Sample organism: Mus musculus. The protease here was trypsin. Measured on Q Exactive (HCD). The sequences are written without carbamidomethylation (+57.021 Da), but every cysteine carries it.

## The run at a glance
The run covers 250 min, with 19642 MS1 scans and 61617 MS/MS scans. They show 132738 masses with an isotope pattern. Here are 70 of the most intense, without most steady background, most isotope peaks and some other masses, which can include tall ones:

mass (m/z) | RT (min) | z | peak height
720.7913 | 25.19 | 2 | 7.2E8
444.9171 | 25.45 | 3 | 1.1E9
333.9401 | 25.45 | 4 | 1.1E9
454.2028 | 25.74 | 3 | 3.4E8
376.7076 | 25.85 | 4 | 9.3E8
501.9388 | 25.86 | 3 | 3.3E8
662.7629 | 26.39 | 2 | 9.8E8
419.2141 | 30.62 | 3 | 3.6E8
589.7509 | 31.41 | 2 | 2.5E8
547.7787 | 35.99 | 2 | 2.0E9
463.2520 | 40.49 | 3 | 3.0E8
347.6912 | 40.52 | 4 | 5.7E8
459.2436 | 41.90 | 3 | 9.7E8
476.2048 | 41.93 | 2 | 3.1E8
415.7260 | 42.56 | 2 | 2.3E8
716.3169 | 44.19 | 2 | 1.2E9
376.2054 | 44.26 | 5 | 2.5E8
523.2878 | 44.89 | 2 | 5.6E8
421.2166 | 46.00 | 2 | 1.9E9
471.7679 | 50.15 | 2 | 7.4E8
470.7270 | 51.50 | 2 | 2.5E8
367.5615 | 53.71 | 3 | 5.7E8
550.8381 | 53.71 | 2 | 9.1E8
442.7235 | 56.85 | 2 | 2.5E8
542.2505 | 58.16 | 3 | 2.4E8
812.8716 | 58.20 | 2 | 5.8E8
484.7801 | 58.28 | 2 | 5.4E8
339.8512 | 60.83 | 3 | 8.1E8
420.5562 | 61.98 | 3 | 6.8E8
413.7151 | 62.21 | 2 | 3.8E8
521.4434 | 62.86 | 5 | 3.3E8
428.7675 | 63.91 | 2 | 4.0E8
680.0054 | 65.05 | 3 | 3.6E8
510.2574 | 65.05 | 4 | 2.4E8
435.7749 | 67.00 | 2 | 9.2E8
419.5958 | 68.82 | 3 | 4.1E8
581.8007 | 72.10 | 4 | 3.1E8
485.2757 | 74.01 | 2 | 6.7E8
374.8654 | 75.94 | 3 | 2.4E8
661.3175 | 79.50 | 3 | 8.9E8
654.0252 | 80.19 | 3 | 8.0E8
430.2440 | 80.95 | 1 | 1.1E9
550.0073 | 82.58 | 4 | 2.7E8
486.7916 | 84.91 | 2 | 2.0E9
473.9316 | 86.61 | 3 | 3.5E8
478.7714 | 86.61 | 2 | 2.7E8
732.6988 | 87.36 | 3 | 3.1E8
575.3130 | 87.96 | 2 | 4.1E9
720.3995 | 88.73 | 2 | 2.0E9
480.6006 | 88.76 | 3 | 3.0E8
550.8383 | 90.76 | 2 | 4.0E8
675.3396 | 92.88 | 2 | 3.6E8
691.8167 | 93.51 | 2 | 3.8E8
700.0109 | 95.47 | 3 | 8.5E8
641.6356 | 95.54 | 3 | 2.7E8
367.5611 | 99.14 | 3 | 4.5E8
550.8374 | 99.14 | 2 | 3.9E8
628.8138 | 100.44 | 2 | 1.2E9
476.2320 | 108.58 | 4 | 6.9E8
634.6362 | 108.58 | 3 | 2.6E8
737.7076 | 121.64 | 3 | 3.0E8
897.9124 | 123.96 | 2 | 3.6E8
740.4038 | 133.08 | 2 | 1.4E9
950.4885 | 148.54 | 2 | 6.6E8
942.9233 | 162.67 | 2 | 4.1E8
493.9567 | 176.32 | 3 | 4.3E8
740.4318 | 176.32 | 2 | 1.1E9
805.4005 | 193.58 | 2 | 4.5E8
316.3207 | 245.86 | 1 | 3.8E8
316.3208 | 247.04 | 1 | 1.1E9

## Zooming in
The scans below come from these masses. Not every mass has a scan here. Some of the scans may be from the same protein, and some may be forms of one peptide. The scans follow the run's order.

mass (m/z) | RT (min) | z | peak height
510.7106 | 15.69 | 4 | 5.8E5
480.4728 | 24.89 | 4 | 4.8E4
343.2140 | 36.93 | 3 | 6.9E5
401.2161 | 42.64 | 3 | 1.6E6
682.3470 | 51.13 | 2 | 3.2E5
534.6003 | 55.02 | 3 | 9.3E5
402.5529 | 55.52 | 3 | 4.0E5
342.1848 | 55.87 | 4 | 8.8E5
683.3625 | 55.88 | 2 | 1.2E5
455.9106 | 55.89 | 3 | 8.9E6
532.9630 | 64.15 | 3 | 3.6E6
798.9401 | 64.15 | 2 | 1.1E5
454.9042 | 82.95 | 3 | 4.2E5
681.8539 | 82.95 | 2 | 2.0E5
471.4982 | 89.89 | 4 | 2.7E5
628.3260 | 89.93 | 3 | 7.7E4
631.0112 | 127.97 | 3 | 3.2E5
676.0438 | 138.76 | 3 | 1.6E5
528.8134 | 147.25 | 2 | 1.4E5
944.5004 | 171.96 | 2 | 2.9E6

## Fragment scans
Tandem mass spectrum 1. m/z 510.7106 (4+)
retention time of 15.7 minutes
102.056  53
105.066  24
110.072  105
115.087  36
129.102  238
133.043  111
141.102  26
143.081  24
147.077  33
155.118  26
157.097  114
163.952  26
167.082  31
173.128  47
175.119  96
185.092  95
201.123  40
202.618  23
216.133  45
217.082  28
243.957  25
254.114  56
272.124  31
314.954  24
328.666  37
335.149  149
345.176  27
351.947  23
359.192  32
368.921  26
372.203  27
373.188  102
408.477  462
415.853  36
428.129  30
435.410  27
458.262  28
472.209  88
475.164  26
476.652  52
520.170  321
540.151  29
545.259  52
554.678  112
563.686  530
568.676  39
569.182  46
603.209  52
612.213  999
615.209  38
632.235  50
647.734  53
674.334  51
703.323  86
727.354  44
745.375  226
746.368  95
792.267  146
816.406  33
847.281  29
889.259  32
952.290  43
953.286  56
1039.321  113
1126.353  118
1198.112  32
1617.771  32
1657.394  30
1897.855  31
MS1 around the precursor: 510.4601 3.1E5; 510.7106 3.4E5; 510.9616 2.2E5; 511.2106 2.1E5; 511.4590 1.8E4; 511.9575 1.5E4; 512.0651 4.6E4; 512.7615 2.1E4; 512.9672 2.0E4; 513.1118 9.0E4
Fragment annotation: imm(E) = 102.056, imm(H) = 110.072, int(AA-CO) = 115.087, imm(C(cam)) = 133.043, int(AA) = 143.081, int(PS-CO) = 157.097, int(PS-H2O) = 167.082, a2 = 173.128, y1 = 175.119, int(PS) = 185.092, b2 = 201.123, int(SK) = 216.133, int(ES) = 217.082, int(EAA-H2O) = 254.114, int(EAA) = 272.124, b6-H2O 2+ = 328.666, y2 = 335.149, int(SKE) = 345.176, b7 2+ = 373.188, y9 3+ = 408.477, b4 = 458.262, y3 = 472.209, y6 2+ = 476.652, y7 2+ = 520.170, y8-H2O 2+ = 554.678, y8 2+ = 563.686, y9-H2O 2+ = 603.209, y9 2+ = 612.213, y4-NH3 = 615.209, y4 = 632.235, y10 2+ = 647.734, b6 = 674.334, b7-H2O = 727.354, b7 = 745.375, y5 = 792.267, b8 = 816.406, y14-NH3 2+ = 847.281, y6 = 952.290, y6 isotope = 953.286, y7 = 1039.321, y8 = 1126.353
Peptide: LSKESEAAPSSCCCHCR via the M+1 peak
P(correct): 99%
Source protein: Selenoprotein P (Selenop, P70274)

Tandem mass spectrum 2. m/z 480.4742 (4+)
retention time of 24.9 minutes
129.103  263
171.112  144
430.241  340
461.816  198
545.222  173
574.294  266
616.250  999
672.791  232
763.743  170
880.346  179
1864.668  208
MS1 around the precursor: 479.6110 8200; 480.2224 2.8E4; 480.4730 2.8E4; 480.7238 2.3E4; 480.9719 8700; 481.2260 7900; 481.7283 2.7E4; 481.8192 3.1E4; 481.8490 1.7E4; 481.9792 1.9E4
Fragment annotation: int(GL) = 171.112, y4 = 430.241, y6 = 574.294, b10 2+ = 616.250, b11 2+ = 672.791
Peptide: RRPECEECGGLGSPTGR via the M+1 peak
P(correct): 60%
Source protein: Proto-oncogene tyrosine-protein kinase receptor Ret (Ret, P35546), if the peptide is right

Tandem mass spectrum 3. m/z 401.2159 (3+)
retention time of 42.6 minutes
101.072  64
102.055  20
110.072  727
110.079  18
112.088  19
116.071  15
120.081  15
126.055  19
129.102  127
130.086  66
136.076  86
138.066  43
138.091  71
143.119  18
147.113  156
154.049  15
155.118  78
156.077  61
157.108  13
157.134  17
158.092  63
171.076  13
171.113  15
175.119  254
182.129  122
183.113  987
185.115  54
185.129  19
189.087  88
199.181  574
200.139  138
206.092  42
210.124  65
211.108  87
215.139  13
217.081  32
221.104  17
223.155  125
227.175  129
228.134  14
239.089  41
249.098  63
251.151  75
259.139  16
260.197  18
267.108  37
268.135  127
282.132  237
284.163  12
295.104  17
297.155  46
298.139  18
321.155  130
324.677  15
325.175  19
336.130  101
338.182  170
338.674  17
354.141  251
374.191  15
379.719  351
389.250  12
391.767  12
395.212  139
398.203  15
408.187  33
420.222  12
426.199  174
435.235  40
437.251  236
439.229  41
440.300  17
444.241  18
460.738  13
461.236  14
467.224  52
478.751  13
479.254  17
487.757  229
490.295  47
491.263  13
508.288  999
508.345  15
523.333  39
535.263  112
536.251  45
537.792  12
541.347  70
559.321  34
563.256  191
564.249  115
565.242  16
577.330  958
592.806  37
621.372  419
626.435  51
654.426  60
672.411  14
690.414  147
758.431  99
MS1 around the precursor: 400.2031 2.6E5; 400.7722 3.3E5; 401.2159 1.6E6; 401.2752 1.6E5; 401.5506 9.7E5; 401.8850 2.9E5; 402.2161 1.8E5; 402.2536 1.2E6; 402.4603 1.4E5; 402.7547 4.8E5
Fragment annotation: a1 = 101.072, imm(E) = 102.055, imm(H) = 110.072, imm(R-NH3) = 112.088, imm(Y) = 136.076, int(AV-CO) = 143.119, y1-H2O = 157.108, int(IA-CO) = 157.134, y1-NH3 = 158.092, int(AV) = 171.113, y1 = 175.119, int(IA) = 185.129, int(SE-CO) = 189.087, a2 = 200.139, b2-H2O = 210.124, b2-NH3 = 211.108, int(SE) = 217.081, int(HI-CO) = 223.155, b2 = 228.134, int(EH-H2O) = 249.098, int(HI) = 251.151, int(EH) = 267.108, b5-H2O 2+ = 282.132, b3-H2O = 297.155, b3-NH3 = 298.139, y2-NH3 = 321.155, int(SEH-H2O) = 336.130, y2 = 338.182, b6-H2O 2+ = 338.674, int(SEH) = 354.141, b7-H2O 2+ = 374.191, y6 2+ = 379.719, parent-H2O 3+ = 395.212, y3-NH3 = 420.222, b4-H2O = 426.199, y7-H2O 2+ = 435.235, y3 = 437.251, y7 2+ = 444.241, int(SEHI) = 467.224, y8-H2O 2+ = 478.751, y8 2+ = 487.757, y4-NH3 = 491.263, y4 = 508.288, b5-H2O = 563.256, y5 = 621.372, y6 = 758.431
Peptide: QVSEHIAVYR
P(correct): 99%
Source protein: Selenoprotein P (Selenop, P70274)

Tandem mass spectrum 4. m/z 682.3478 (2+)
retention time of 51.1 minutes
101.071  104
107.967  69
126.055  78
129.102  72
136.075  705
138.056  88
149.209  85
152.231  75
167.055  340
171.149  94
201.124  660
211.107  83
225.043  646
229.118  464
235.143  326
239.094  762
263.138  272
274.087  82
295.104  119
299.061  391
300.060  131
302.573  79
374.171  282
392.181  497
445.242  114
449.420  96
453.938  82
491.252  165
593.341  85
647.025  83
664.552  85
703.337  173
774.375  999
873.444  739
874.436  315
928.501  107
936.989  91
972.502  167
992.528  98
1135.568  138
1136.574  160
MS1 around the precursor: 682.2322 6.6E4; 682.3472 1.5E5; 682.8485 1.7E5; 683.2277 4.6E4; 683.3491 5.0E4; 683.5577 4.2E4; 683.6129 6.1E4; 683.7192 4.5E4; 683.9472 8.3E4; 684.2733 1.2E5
Fragment annotation: imm(Q) = 101.071, y1-H2O = 129.102, imm(Y) = 136.075, a2 = 201.124, b2-H2O = 211.107, b2 = 229.118, int(VY-CO) = 235.143, int(VY) = 263.138, b3-H2O = 374.171, b3 = 392.181, b4 = 491.252, y6 = 703.337, y7 = 774.375, y8 = 873.444, y9 = 972.502, y10 = 1135.568, y10 isotope = 1136.574
Peptide: EVYVVAENQQGK
P(correct): 90%
Source protein: Neural cell adhesion molecule 1 (Ncam1, P13595)

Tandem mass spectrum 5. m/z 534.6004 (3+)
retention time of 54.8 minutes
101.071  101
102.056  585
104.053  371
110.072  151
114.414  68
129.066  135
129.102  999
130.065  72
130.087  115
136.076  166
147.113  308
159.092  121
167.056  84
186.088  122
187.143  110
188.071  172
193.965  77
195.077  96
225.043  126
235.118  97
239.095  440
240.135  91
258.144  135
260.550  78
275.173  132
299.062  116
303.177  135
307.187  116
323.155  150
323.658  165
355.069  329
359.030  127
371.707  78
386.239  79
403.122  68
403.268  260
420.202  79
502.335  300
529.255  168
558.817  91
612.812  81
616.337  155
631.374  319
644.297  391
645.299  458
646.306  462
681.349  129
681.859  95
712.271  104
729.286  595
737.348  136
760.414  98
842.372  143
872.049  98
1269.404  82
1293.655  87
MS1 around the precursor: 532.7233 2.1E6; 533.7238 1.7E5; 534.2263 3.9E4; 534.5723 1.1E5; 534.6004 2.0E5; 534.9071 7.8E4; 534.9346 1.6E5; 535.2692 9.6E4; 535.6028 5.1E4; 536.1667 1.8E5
Fragment annotation: imm(Q) = 101.071, imm(E) = 102.056, imm(M) = 104.053, y1-H2O = 129.102, y1-NH3 = 130.087, y1 = 147.113, y2-NH3 = 258.144, y2 = 275.173, y5-H2O 2+ = 307.187, y6-H2O 2+ = 371.707, y3-NH3 = 386.239, y3 = 403.268, y4 = 502.335, y9 2+ = 558.817, y5 = 631.374, y11 2+ = 681.349, b6-NH3 = 712.271, b6 = 729.286, y6 = 760.414, b7 = 842.372
Peptide: [Gln->pyro-Glu]-QEMNKDLEEVKQK
P(correct): 99%
Source protein: Apolipoprotein A-I (Apoa1, Q00623)

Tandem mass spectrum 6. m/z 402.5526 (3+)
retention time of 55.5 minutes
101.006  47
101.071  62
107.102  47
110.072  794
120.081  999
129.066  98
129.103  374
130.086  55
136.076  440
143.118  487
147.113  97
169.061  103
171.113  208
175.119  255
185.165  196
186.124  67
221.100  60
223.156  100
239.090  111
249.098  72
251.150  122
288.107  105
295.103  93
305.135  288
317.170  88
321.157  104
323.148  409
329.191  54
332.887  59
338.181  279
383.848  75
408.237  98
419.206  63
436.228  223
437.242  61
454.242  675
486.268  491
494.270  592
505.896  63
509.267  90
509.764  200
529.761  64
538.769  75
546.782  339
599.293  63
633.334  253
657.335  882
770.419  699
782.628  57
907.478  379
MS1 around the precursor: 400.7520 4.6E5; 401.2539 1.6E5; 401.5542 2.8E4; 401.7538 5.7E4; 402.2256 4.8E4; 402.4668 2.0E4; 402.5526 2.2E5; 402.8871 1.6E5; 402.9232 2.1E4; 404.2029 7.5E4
Fragment annotation: imm(Q) = 101.071, imm(H) = 110.072, imm(Y) = 136.076, a2 = 143.118, b2 = 171.113, y1 = 175.119, int(HL-CO) = 223.156, int(HL) = 251.150, y2-NH3 = 321.157, int(GQH) = 323.148, y2 = 338.181, a4 = 408.237, b4-NH3 = 419.206, b4 = 436.228, y7 2+ = 454.242, y4 = 494.270, y8-NH3 2+ = 509.764, y9 2+ = 546.782, y5 = 657.335, y6 = 770.419, y7 = 907.478
Peptide: LGQHLYGVYR
P(correct): 99%
Source protein: Proto-oncogene tyrosine-protein kinase receptor Ret (Ret, P35546)

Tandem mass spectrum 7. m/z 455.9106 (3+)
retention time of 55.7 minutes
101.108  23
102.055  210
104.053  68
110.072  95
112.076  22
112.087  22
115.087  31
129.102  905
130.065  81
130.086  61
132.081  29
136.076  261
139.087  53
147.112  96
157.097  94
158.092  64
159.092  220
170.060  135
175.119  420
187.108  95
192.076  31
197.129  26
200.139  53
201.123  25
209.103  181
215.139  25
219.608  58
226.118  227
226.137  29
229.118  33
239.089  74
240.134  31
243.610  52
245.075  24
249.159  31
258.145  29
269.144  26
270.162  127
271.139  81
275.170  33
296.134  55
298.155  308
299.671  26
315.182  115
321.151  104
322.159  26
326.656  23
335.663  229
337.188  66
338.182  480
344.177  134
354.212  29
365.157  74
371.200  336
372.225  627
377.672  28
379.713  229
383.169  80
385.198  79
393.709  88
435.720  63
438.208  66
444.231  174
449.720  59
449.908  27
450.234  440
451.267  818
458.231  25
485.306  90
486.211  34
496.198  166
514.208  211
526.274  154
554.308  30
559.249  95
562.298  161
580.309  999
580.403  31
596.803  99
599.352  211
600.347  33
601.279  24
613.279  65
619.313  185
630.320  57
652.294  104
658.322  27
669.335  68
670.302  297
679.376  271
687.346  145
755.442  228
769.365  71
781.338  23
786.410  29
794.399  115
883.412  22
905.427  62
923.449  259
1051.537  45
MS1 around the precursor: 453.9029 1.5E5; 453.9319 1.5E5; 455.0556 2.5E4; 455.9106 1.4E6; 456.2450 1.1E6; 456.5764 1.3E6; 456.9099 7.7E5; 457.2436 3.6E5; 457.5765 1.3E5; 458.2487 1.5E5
Fragment annotation: a1 = 101.108, imm(E) = 102.055, imm(R-NH3) = 112.087, imm(Y) = 136.076, b2 2+ = 158.092, imm(W) = 159.092, y1 = 175.119, int(VE-CO) = 201.123, y3 2+ = 226.137, int(VE) = 229.118, int(KE-H2O) = 240.134, int(ED) = 245.075, int(KE) = 258.145, b2-NH3 = 298.155, b2 = 315.182, y2-NH3 = 321.151, b5-NH3 2+ = 335.663, y2 = 338.182, b5 2+ = 344.177, b6-NH3 2+ = 385.198, b6 2+ = 393.709, b7-NH3 2+ = 449.720, parent-H2O 3+ = 449.908, parent-NH3 3+ = 450.234, y3 = 451.267, b7 2+ = 458.231, y8 2+ = 526.274, b4-H2O = 554.308, int(WKED) = 559.249, y4-H2O = 562.298, y4 = 580.309, y9 2+ = 619.313, b5-H2O = 669.335, y5 = 679.376, b5 = 687.346, b6 = 786.410, y6 = 794.399, y7-H2O = 905.427, y7 = 923.449, y8 = 1051.537
Peptide: KWKEDVELYR
P(correct): 99%
Source protein: Apolipoprotein A-I (Apoa1, Q00623)
Apparently also in the isolation window: AHSSMVGVNLPQK/3 at m/z 456.58, with y1 = 147.112, b2 = 209.103, y2 = 275.170, b3 = 296.134, y3 = 372.225, b4 = 383.169, y4 = 485.306, b5 = 514.208, y5 = 599.352, b6 = 613.279, b7 = 670.302, y7 = 755.442, b8 = 769.365, b9 = 883.412

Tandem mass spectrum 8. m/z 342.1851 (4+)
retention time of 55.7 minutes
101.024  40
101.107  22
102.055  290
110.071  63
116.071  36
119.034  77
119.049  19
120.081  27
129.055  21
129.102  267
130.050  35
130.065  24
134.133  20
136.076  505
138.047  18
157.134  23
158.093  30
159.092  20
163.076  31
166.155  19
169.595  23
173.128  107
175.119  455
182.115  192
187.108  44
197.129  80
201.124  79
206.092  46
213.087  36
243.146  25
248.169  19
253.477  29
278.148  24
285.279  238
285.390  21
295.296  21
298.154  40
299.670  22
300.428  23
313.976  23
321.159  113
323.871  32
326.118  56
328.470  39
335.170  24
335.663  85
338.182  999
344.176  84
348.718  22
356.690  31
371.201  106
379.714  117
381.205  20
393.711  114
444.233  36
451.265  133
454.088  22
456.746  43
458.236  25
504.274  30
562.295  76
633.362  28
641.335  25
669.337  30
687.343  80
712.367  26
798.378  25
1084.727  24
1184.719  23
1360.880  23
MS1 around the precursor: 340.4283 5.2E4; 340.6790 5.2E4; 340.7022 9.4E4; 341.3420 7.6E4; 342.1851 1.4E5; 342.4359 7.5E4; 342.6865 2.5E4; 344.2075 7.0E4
Same neutral mass as scan 7, in a different charge state and at about the same time. The peaks in common include that scan's b2 2+, b5, b5 2+, b6 2+, b7 2+, y1, y2 and y3.
Fragment annotation: a1 = 101.107, imm(E) = 102.055, imm(Y) = 136.076, b2 2+ = 158.093, imm(W) = 159.092, y2 2+ = 169.595, y1 = 175.119, b4-NH3 2+ = 278.148, b2-NH3 = 298.154, b5-H2O 2+ = 335.170, b5-NH3 2+ = 335.663, y2 = 338.182, b5 2+ = 344.176, b6 2+ = 393.711, y3 = 451.265, b7 2+ = 458.236, y4-H2O = 562.295, b5-H2O = 669.337, b5 = 687.343
Peptide: KWKEDVELYR
P(correct): 99%
Source protein: Apolipoprotein A-I (Apoa1, Q00623)

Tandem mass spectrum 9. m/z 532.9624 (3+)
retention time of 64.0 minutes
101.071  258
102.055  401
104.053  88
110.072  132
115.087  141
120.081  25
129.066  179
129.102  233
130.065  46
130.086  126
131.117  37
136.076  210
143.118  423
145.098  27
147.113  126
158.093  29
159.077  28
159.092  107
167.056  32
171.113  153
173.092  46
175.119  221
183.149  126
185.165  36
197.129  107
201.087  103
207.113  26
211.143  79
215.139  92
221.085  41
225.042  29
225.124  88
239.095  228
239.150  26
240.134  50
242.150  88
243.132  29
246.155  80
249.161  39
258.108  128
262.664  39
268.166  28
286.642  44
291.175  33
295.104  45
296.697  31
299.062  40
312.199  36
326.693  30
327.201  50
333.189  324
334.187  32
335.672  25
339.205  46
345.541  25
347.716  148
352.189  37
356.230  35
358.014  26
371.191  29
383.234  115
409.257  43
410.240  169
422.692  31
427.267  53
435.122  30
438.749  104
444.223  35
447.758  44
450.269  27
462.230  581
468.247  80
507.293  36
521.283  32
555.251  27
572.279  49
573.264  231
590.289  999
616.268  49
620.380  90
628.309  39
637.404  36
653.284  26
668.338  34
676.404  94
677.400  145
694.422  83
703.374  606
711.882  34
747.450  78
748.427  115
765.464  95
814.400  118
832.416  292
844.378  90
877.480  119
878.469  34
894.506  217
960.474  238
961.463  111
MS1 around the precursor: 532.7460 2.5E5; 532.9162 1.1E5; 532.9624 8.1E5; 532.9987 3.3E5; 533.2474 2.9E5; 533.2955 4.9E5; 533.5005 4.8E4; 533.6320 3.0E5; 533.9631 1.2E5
Fragment annotation: a1 = 101.071, imm(E) = 102.055, b2-H2O 2+ = 120.081, int(GA) = 129.066, int(VA-CO) = 143.118, y1-NH3 = 158.093, int(SA) = 159.077, int(VA) = 171.113, int(AE-CO) = 173.092, y1 = 175.119, int(PL-CO) = 183.149, int(AE) = 201.087, int(PL) = 211.143, int(EL-CO) = 215.139, int(EL-H2O) = 225.124, b2-H2O = 239.150, b2-NH3 = 240.134, int(LQ) = 242.150, int(EL) = 243.132, y2 = 246.155, int(QE) = 258.108, b5 2+ = 262.664, int(VAP) = 268.166, y5-H2O 2+ = 286.642, y3 = 333.189, b3-NH3 = 339.205, b7 2+ = 347.716, y6 2+ = 352.189, b3 = 356.230, int(ELQ) = 371.191, b8 2+ = 383.234, b4-H2O = 409.257, b4-NH3 = 410.240, b4 = 427.267, b9-H2O 2+ = 438.749, y4-H2O = 444.223, b9 2+ = 447.758, y4 = 462.230, int(PLGAE) = 468.247, b5-NH3 = 507.293, y5-H2O = 572.279, y5-NH3 = 573.264, y5 = 590.289, b6-NH3 = 620.380, b6 = 637.404, b7-NH3 = 677.400, b7 = 694.422, y6 = 703.374, b14 2+ = 711.882, b8-H2O = 747.450, b8-NH3 = 748.427, b8 = 765.464, y7-H2O = 814.400, y7 = 832.416, b9-NH3 = 877.480, b9 = 894.506, y9 = 960.474
Peptide: QKVAPLGAELQESAR
P(correct): 99%
Source protein: Apolipoprotein A-I (Apoa1, Q00623)

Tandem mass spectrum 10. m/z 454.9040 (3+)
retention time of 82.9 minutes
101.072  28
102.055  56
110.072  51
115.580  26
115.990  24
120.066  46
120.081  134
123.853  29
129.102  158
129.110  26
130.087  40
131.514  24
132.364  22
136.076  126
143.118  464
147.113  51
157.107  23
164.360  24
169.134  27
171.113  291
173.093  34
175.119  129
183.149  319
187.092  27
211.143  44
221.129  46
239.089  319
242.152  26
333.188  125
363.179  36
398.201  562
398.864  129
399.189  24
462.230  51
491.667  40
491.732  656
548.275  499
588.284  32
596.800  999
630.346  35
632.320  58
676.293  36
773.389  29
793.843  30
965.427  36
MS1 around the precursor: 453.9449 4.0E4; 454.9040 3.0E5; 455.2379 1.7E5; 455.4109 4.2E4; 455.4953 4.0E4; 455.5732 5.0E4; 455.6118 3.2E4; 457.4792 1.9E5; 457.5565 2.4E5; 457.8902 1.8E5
Against scan 9, the neutral mass is about 234.18 Da lighter. Recurring here: that scan's y1, y3 and y4.
Fragment annotation: imm(Q) = 101.072, imm(E) = 102.055, a2 = 143.118, y1-H2O = 157.107, b2 = 171.113, y1 = 175.119, int(PL-CO) = 183.149, int(PL) = 211.143, int(LQ) = 242.152, y3 = 333.188, y11 3+ = 398.201, y4 = 462.230, y9 2+ = 491.732, y10 2+ = 548.275, y11-NH3 2+ = 588.284, y11 2+ = 596.800, y12 2+ = 632.320, y9-NH3 = 965.427
Peptide: VAPLGAELQESAR and a sodium ion in place of a proton (+21.982 Da), position not fixed by the fragments
P(correct): 90%
Source protein: Apolipoprotein A-I (Apoa1, Q00623)

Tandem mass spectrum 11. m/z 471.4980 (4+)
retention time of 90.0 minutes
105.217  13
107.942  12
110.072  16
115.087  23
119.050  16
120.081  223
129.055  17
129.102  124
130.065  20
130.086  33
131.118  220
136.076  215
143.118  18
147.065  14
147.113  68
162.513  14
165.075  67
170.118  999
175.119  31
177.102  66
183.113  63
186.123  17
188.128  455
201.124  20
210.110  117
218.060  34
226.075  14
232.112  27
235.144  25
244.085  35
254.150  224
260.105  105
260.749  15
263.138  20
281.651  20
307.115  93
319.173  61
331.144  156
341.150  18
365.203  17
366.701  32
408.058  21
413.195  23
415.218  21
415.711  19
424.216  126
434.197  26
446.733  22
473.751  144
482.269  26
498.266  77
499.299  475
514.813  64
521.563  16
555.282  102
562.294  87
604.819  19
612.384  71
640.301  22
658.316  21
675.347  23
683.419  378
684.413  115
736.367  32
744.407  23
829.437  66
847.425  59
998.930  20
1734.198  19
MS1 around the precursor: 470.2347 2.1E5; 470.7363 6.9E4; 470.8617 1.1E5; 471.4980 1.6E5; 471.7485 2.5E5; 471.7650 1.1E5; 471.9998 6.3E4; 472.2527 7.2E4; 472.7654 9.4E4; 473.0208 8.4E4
Fragment annotation: imm(F) = 120.081, imm(Y) = 136.076, y1 = 175.119, y5 2+ = 281.651, y3 = 319.173, y7 2+ = 366.701, y8 2+ = 424.216, y4 = 434.197, y16 4+ = 446.733, y9 2+ = 473.751, y10 2+ = 555.282, y5 = 562.294, y11 2+ = 604.819, b6-NH3 = 658.316, b6 = 675.347, y8 = 847.425
Peptide: VKDFANVYVDAVKDSGR
P(correct): 99%
Source protein: Apolipoprotein A-I (Apoa1, Q00623)

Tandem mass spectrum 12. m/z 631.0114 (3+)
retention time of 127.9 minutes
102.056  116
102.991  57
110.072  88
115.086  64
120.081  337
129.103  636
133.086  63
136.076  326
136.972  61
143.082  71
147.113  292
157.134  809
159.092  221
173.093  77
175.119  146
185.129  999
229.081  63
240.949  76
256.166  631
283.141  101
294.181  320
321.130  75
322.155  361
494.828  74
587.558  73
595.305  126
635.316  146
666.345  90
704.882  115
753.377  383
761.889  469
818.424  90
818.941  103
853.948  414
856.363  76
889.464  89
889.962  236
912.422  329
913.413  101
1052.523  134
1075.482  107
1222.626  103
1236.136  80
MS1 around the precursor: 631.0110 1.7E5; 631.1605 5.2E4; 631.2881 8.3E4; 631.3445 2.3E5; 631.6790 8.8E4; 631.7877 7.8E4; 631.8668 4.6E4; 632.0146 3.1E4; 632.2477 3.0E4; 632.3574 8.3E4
Fragment annotation: imm(E) = 102.056, int(AA-CO) = 115.086, imm(F) = 120.081, y1-H2O = 129.103, int(AA) = 143.082, y1 = 147.113, a2 = 157.134, int(AT) = 173.093, b2 = 185.129, b3 = 256.166, y2 = 294.181, y5 = 595.305, y6 = 666.345, y7 = 753.377, y15 2+ = 761.889, y16 2+ = 818.424, y17 2+ = 853.948, y18 2+ = 889.464, y10 = 1052.523, y12 = 1222.626
Peptide: LAALN[Deamidated]GKGLGEISAATEFK
P(correct): 95%
Source protein: Neural cell adhesion molecule 1 (Ncam1, P13595)

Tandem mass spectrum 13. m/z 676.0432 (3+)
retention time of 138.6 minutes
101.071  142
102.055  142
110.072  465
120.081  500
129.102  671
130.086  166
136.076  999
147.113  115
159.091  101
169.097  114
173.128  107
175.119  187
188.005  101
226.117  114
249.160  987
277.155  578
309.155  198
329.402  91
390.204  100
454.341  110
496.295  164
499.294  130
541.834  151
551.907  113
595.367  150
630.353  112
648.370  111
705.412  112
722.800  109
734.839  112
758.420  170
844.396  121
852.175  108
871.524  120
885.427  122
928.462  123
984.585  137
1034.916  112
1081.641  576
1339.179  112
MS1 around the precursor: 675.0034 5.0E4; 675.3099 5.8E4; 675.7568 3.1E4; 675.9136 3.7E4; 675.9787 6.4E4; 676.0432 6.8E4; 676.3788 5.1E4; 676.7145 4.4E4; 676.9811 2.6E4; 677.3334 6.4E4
Fragment annotation: imm(Q) = 101.071, imm(H) = 110.072, imm(Y) = 136.076, int(PA) = 169.097, y1 = 175.119, int(QP) = 226.117, a2 = 249.160, b2 = 277.155, y4 = 496.295, y5 = 595.367, y6 = 758.420, y7 = 871.524, y8 = 984.585, y9 = 1081.641
Peptide: LYVDQPAGTPLLYVHALR
P(correct): 90%
Source protein: Proto-oncogene tyrosine-protein kinase receptor Ret (Ret, P35546)

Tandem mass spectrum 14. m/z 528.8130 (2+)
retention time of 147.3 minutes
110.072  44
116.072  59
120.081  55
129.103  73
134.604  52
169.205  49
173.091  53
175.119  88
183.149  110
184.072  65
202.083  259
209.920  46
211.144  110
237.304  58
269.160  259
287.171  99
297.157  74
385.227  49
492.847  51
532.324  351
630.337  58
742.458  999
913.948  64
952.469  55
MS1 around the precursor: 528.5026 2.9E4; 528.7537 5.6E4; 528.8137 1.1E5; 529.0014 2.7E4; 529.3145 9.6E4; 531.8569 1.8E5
Fragment annotation: imm(F) = 120.081, y1 = 175.119, int(LP-CO) = 183.149, b3-H2O = 184.072, b3 = 202.083, int(LP) = 211.144, b4-H2O = 297.157, y4 = 532.324, y6 = 742.458
Peptide: GGSLPLPFLR
P(correct): 80%
Source protein: Beta-1,4 N-acetylgalactosaminyltransferase 1 (B4galnt1, Q09200), if the peptide is right

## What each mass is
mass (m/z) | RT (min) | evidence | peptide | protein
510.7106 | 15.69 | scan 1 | LSKESEAAPSSCCCHCR via the M+1 peak | Selenop
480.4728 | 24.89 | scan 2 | RRPECEECGGLGSPTGR via the M+1 peak (uncertain) | Ret, if the peptide is right
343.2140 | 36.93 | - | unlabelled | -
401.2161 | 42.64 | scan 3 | QVSEHIAVYR | Selenop
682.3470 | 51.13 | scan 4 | EVYVVAENQQGK | Ncam1
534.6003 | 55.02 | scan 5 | [Gln->pyro-Glu]-QEMNKDLEEVKQK | Apoa1
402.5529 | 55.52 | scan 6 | LGQHLYGVYR | Ret
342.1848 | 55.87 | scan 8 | KWKEDVELYR | Apoa1
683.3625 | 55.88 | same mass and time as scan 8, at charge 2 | KWKEDVELYR | Apoa1
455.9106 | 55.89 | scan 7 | KWKEDVELYR | Apoa1
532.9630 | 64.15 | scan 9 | QKVAPLGAELQESAR | Apoa1
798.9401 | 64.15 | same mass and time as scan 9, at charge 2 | QKVAPLGAELQESAR | Apoa1
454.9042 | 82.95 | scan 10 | VAPLGAELQESAR + a sodium ion in place of a proton (+21.982 Da) (site open) | Apoa1
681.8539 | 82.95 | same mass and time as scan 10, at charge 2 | VAPLGAELQESAR plus a sodium ion in place of a proton (+21.982 Da), site not determined | Apoa1
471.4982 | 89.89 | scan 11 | VKDFANVYVDAVKDSGR | Apoa1
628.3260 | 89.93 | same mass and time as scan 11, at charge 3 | VKDFANVYVDAVKDSGR | Apoa1
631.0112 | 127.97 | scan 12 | LAALN[Deamidated]GKGLGEISAATEFK | Ncam1
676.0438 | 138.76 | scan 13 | LYVDQPAGTPLLYVHALR | Ret
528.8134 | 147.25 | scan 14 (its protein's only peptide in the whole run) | GGSLPLPFLR (uncertain) | B4galnt1, if the peptide is right (rests on one peptide)
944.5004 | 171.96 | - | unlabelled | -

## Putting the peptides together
- Scans 1 and 3: 2 peptides of Selenoprotein P (Selenop, P70274). These scans cover residues 106-115 and 289-305 of its 380 residues.
- Scans 4 and 12: 2 peptides of Neural cell adhesion molecule 1 (Ncam1, P13595). These scans cover residues 577-595 and 671-682 of its 1115 residues.
- Scans 5, 7, 8, 9, 10 and 11: 5 peptides of Apolipoprotein A-I (Apoa1, Q00623). These scans cover residues 34-50, 107-119 and 130-154 of its 264 residues.
- Scans 6 and 13: 2 peptides of Proto-oncogene tyrosine-protein kinase receptor Ret (Ret, P35546). These scans cover residues 40-57 and 68-77 of its 1115 residues. Scan 2 may belong here too.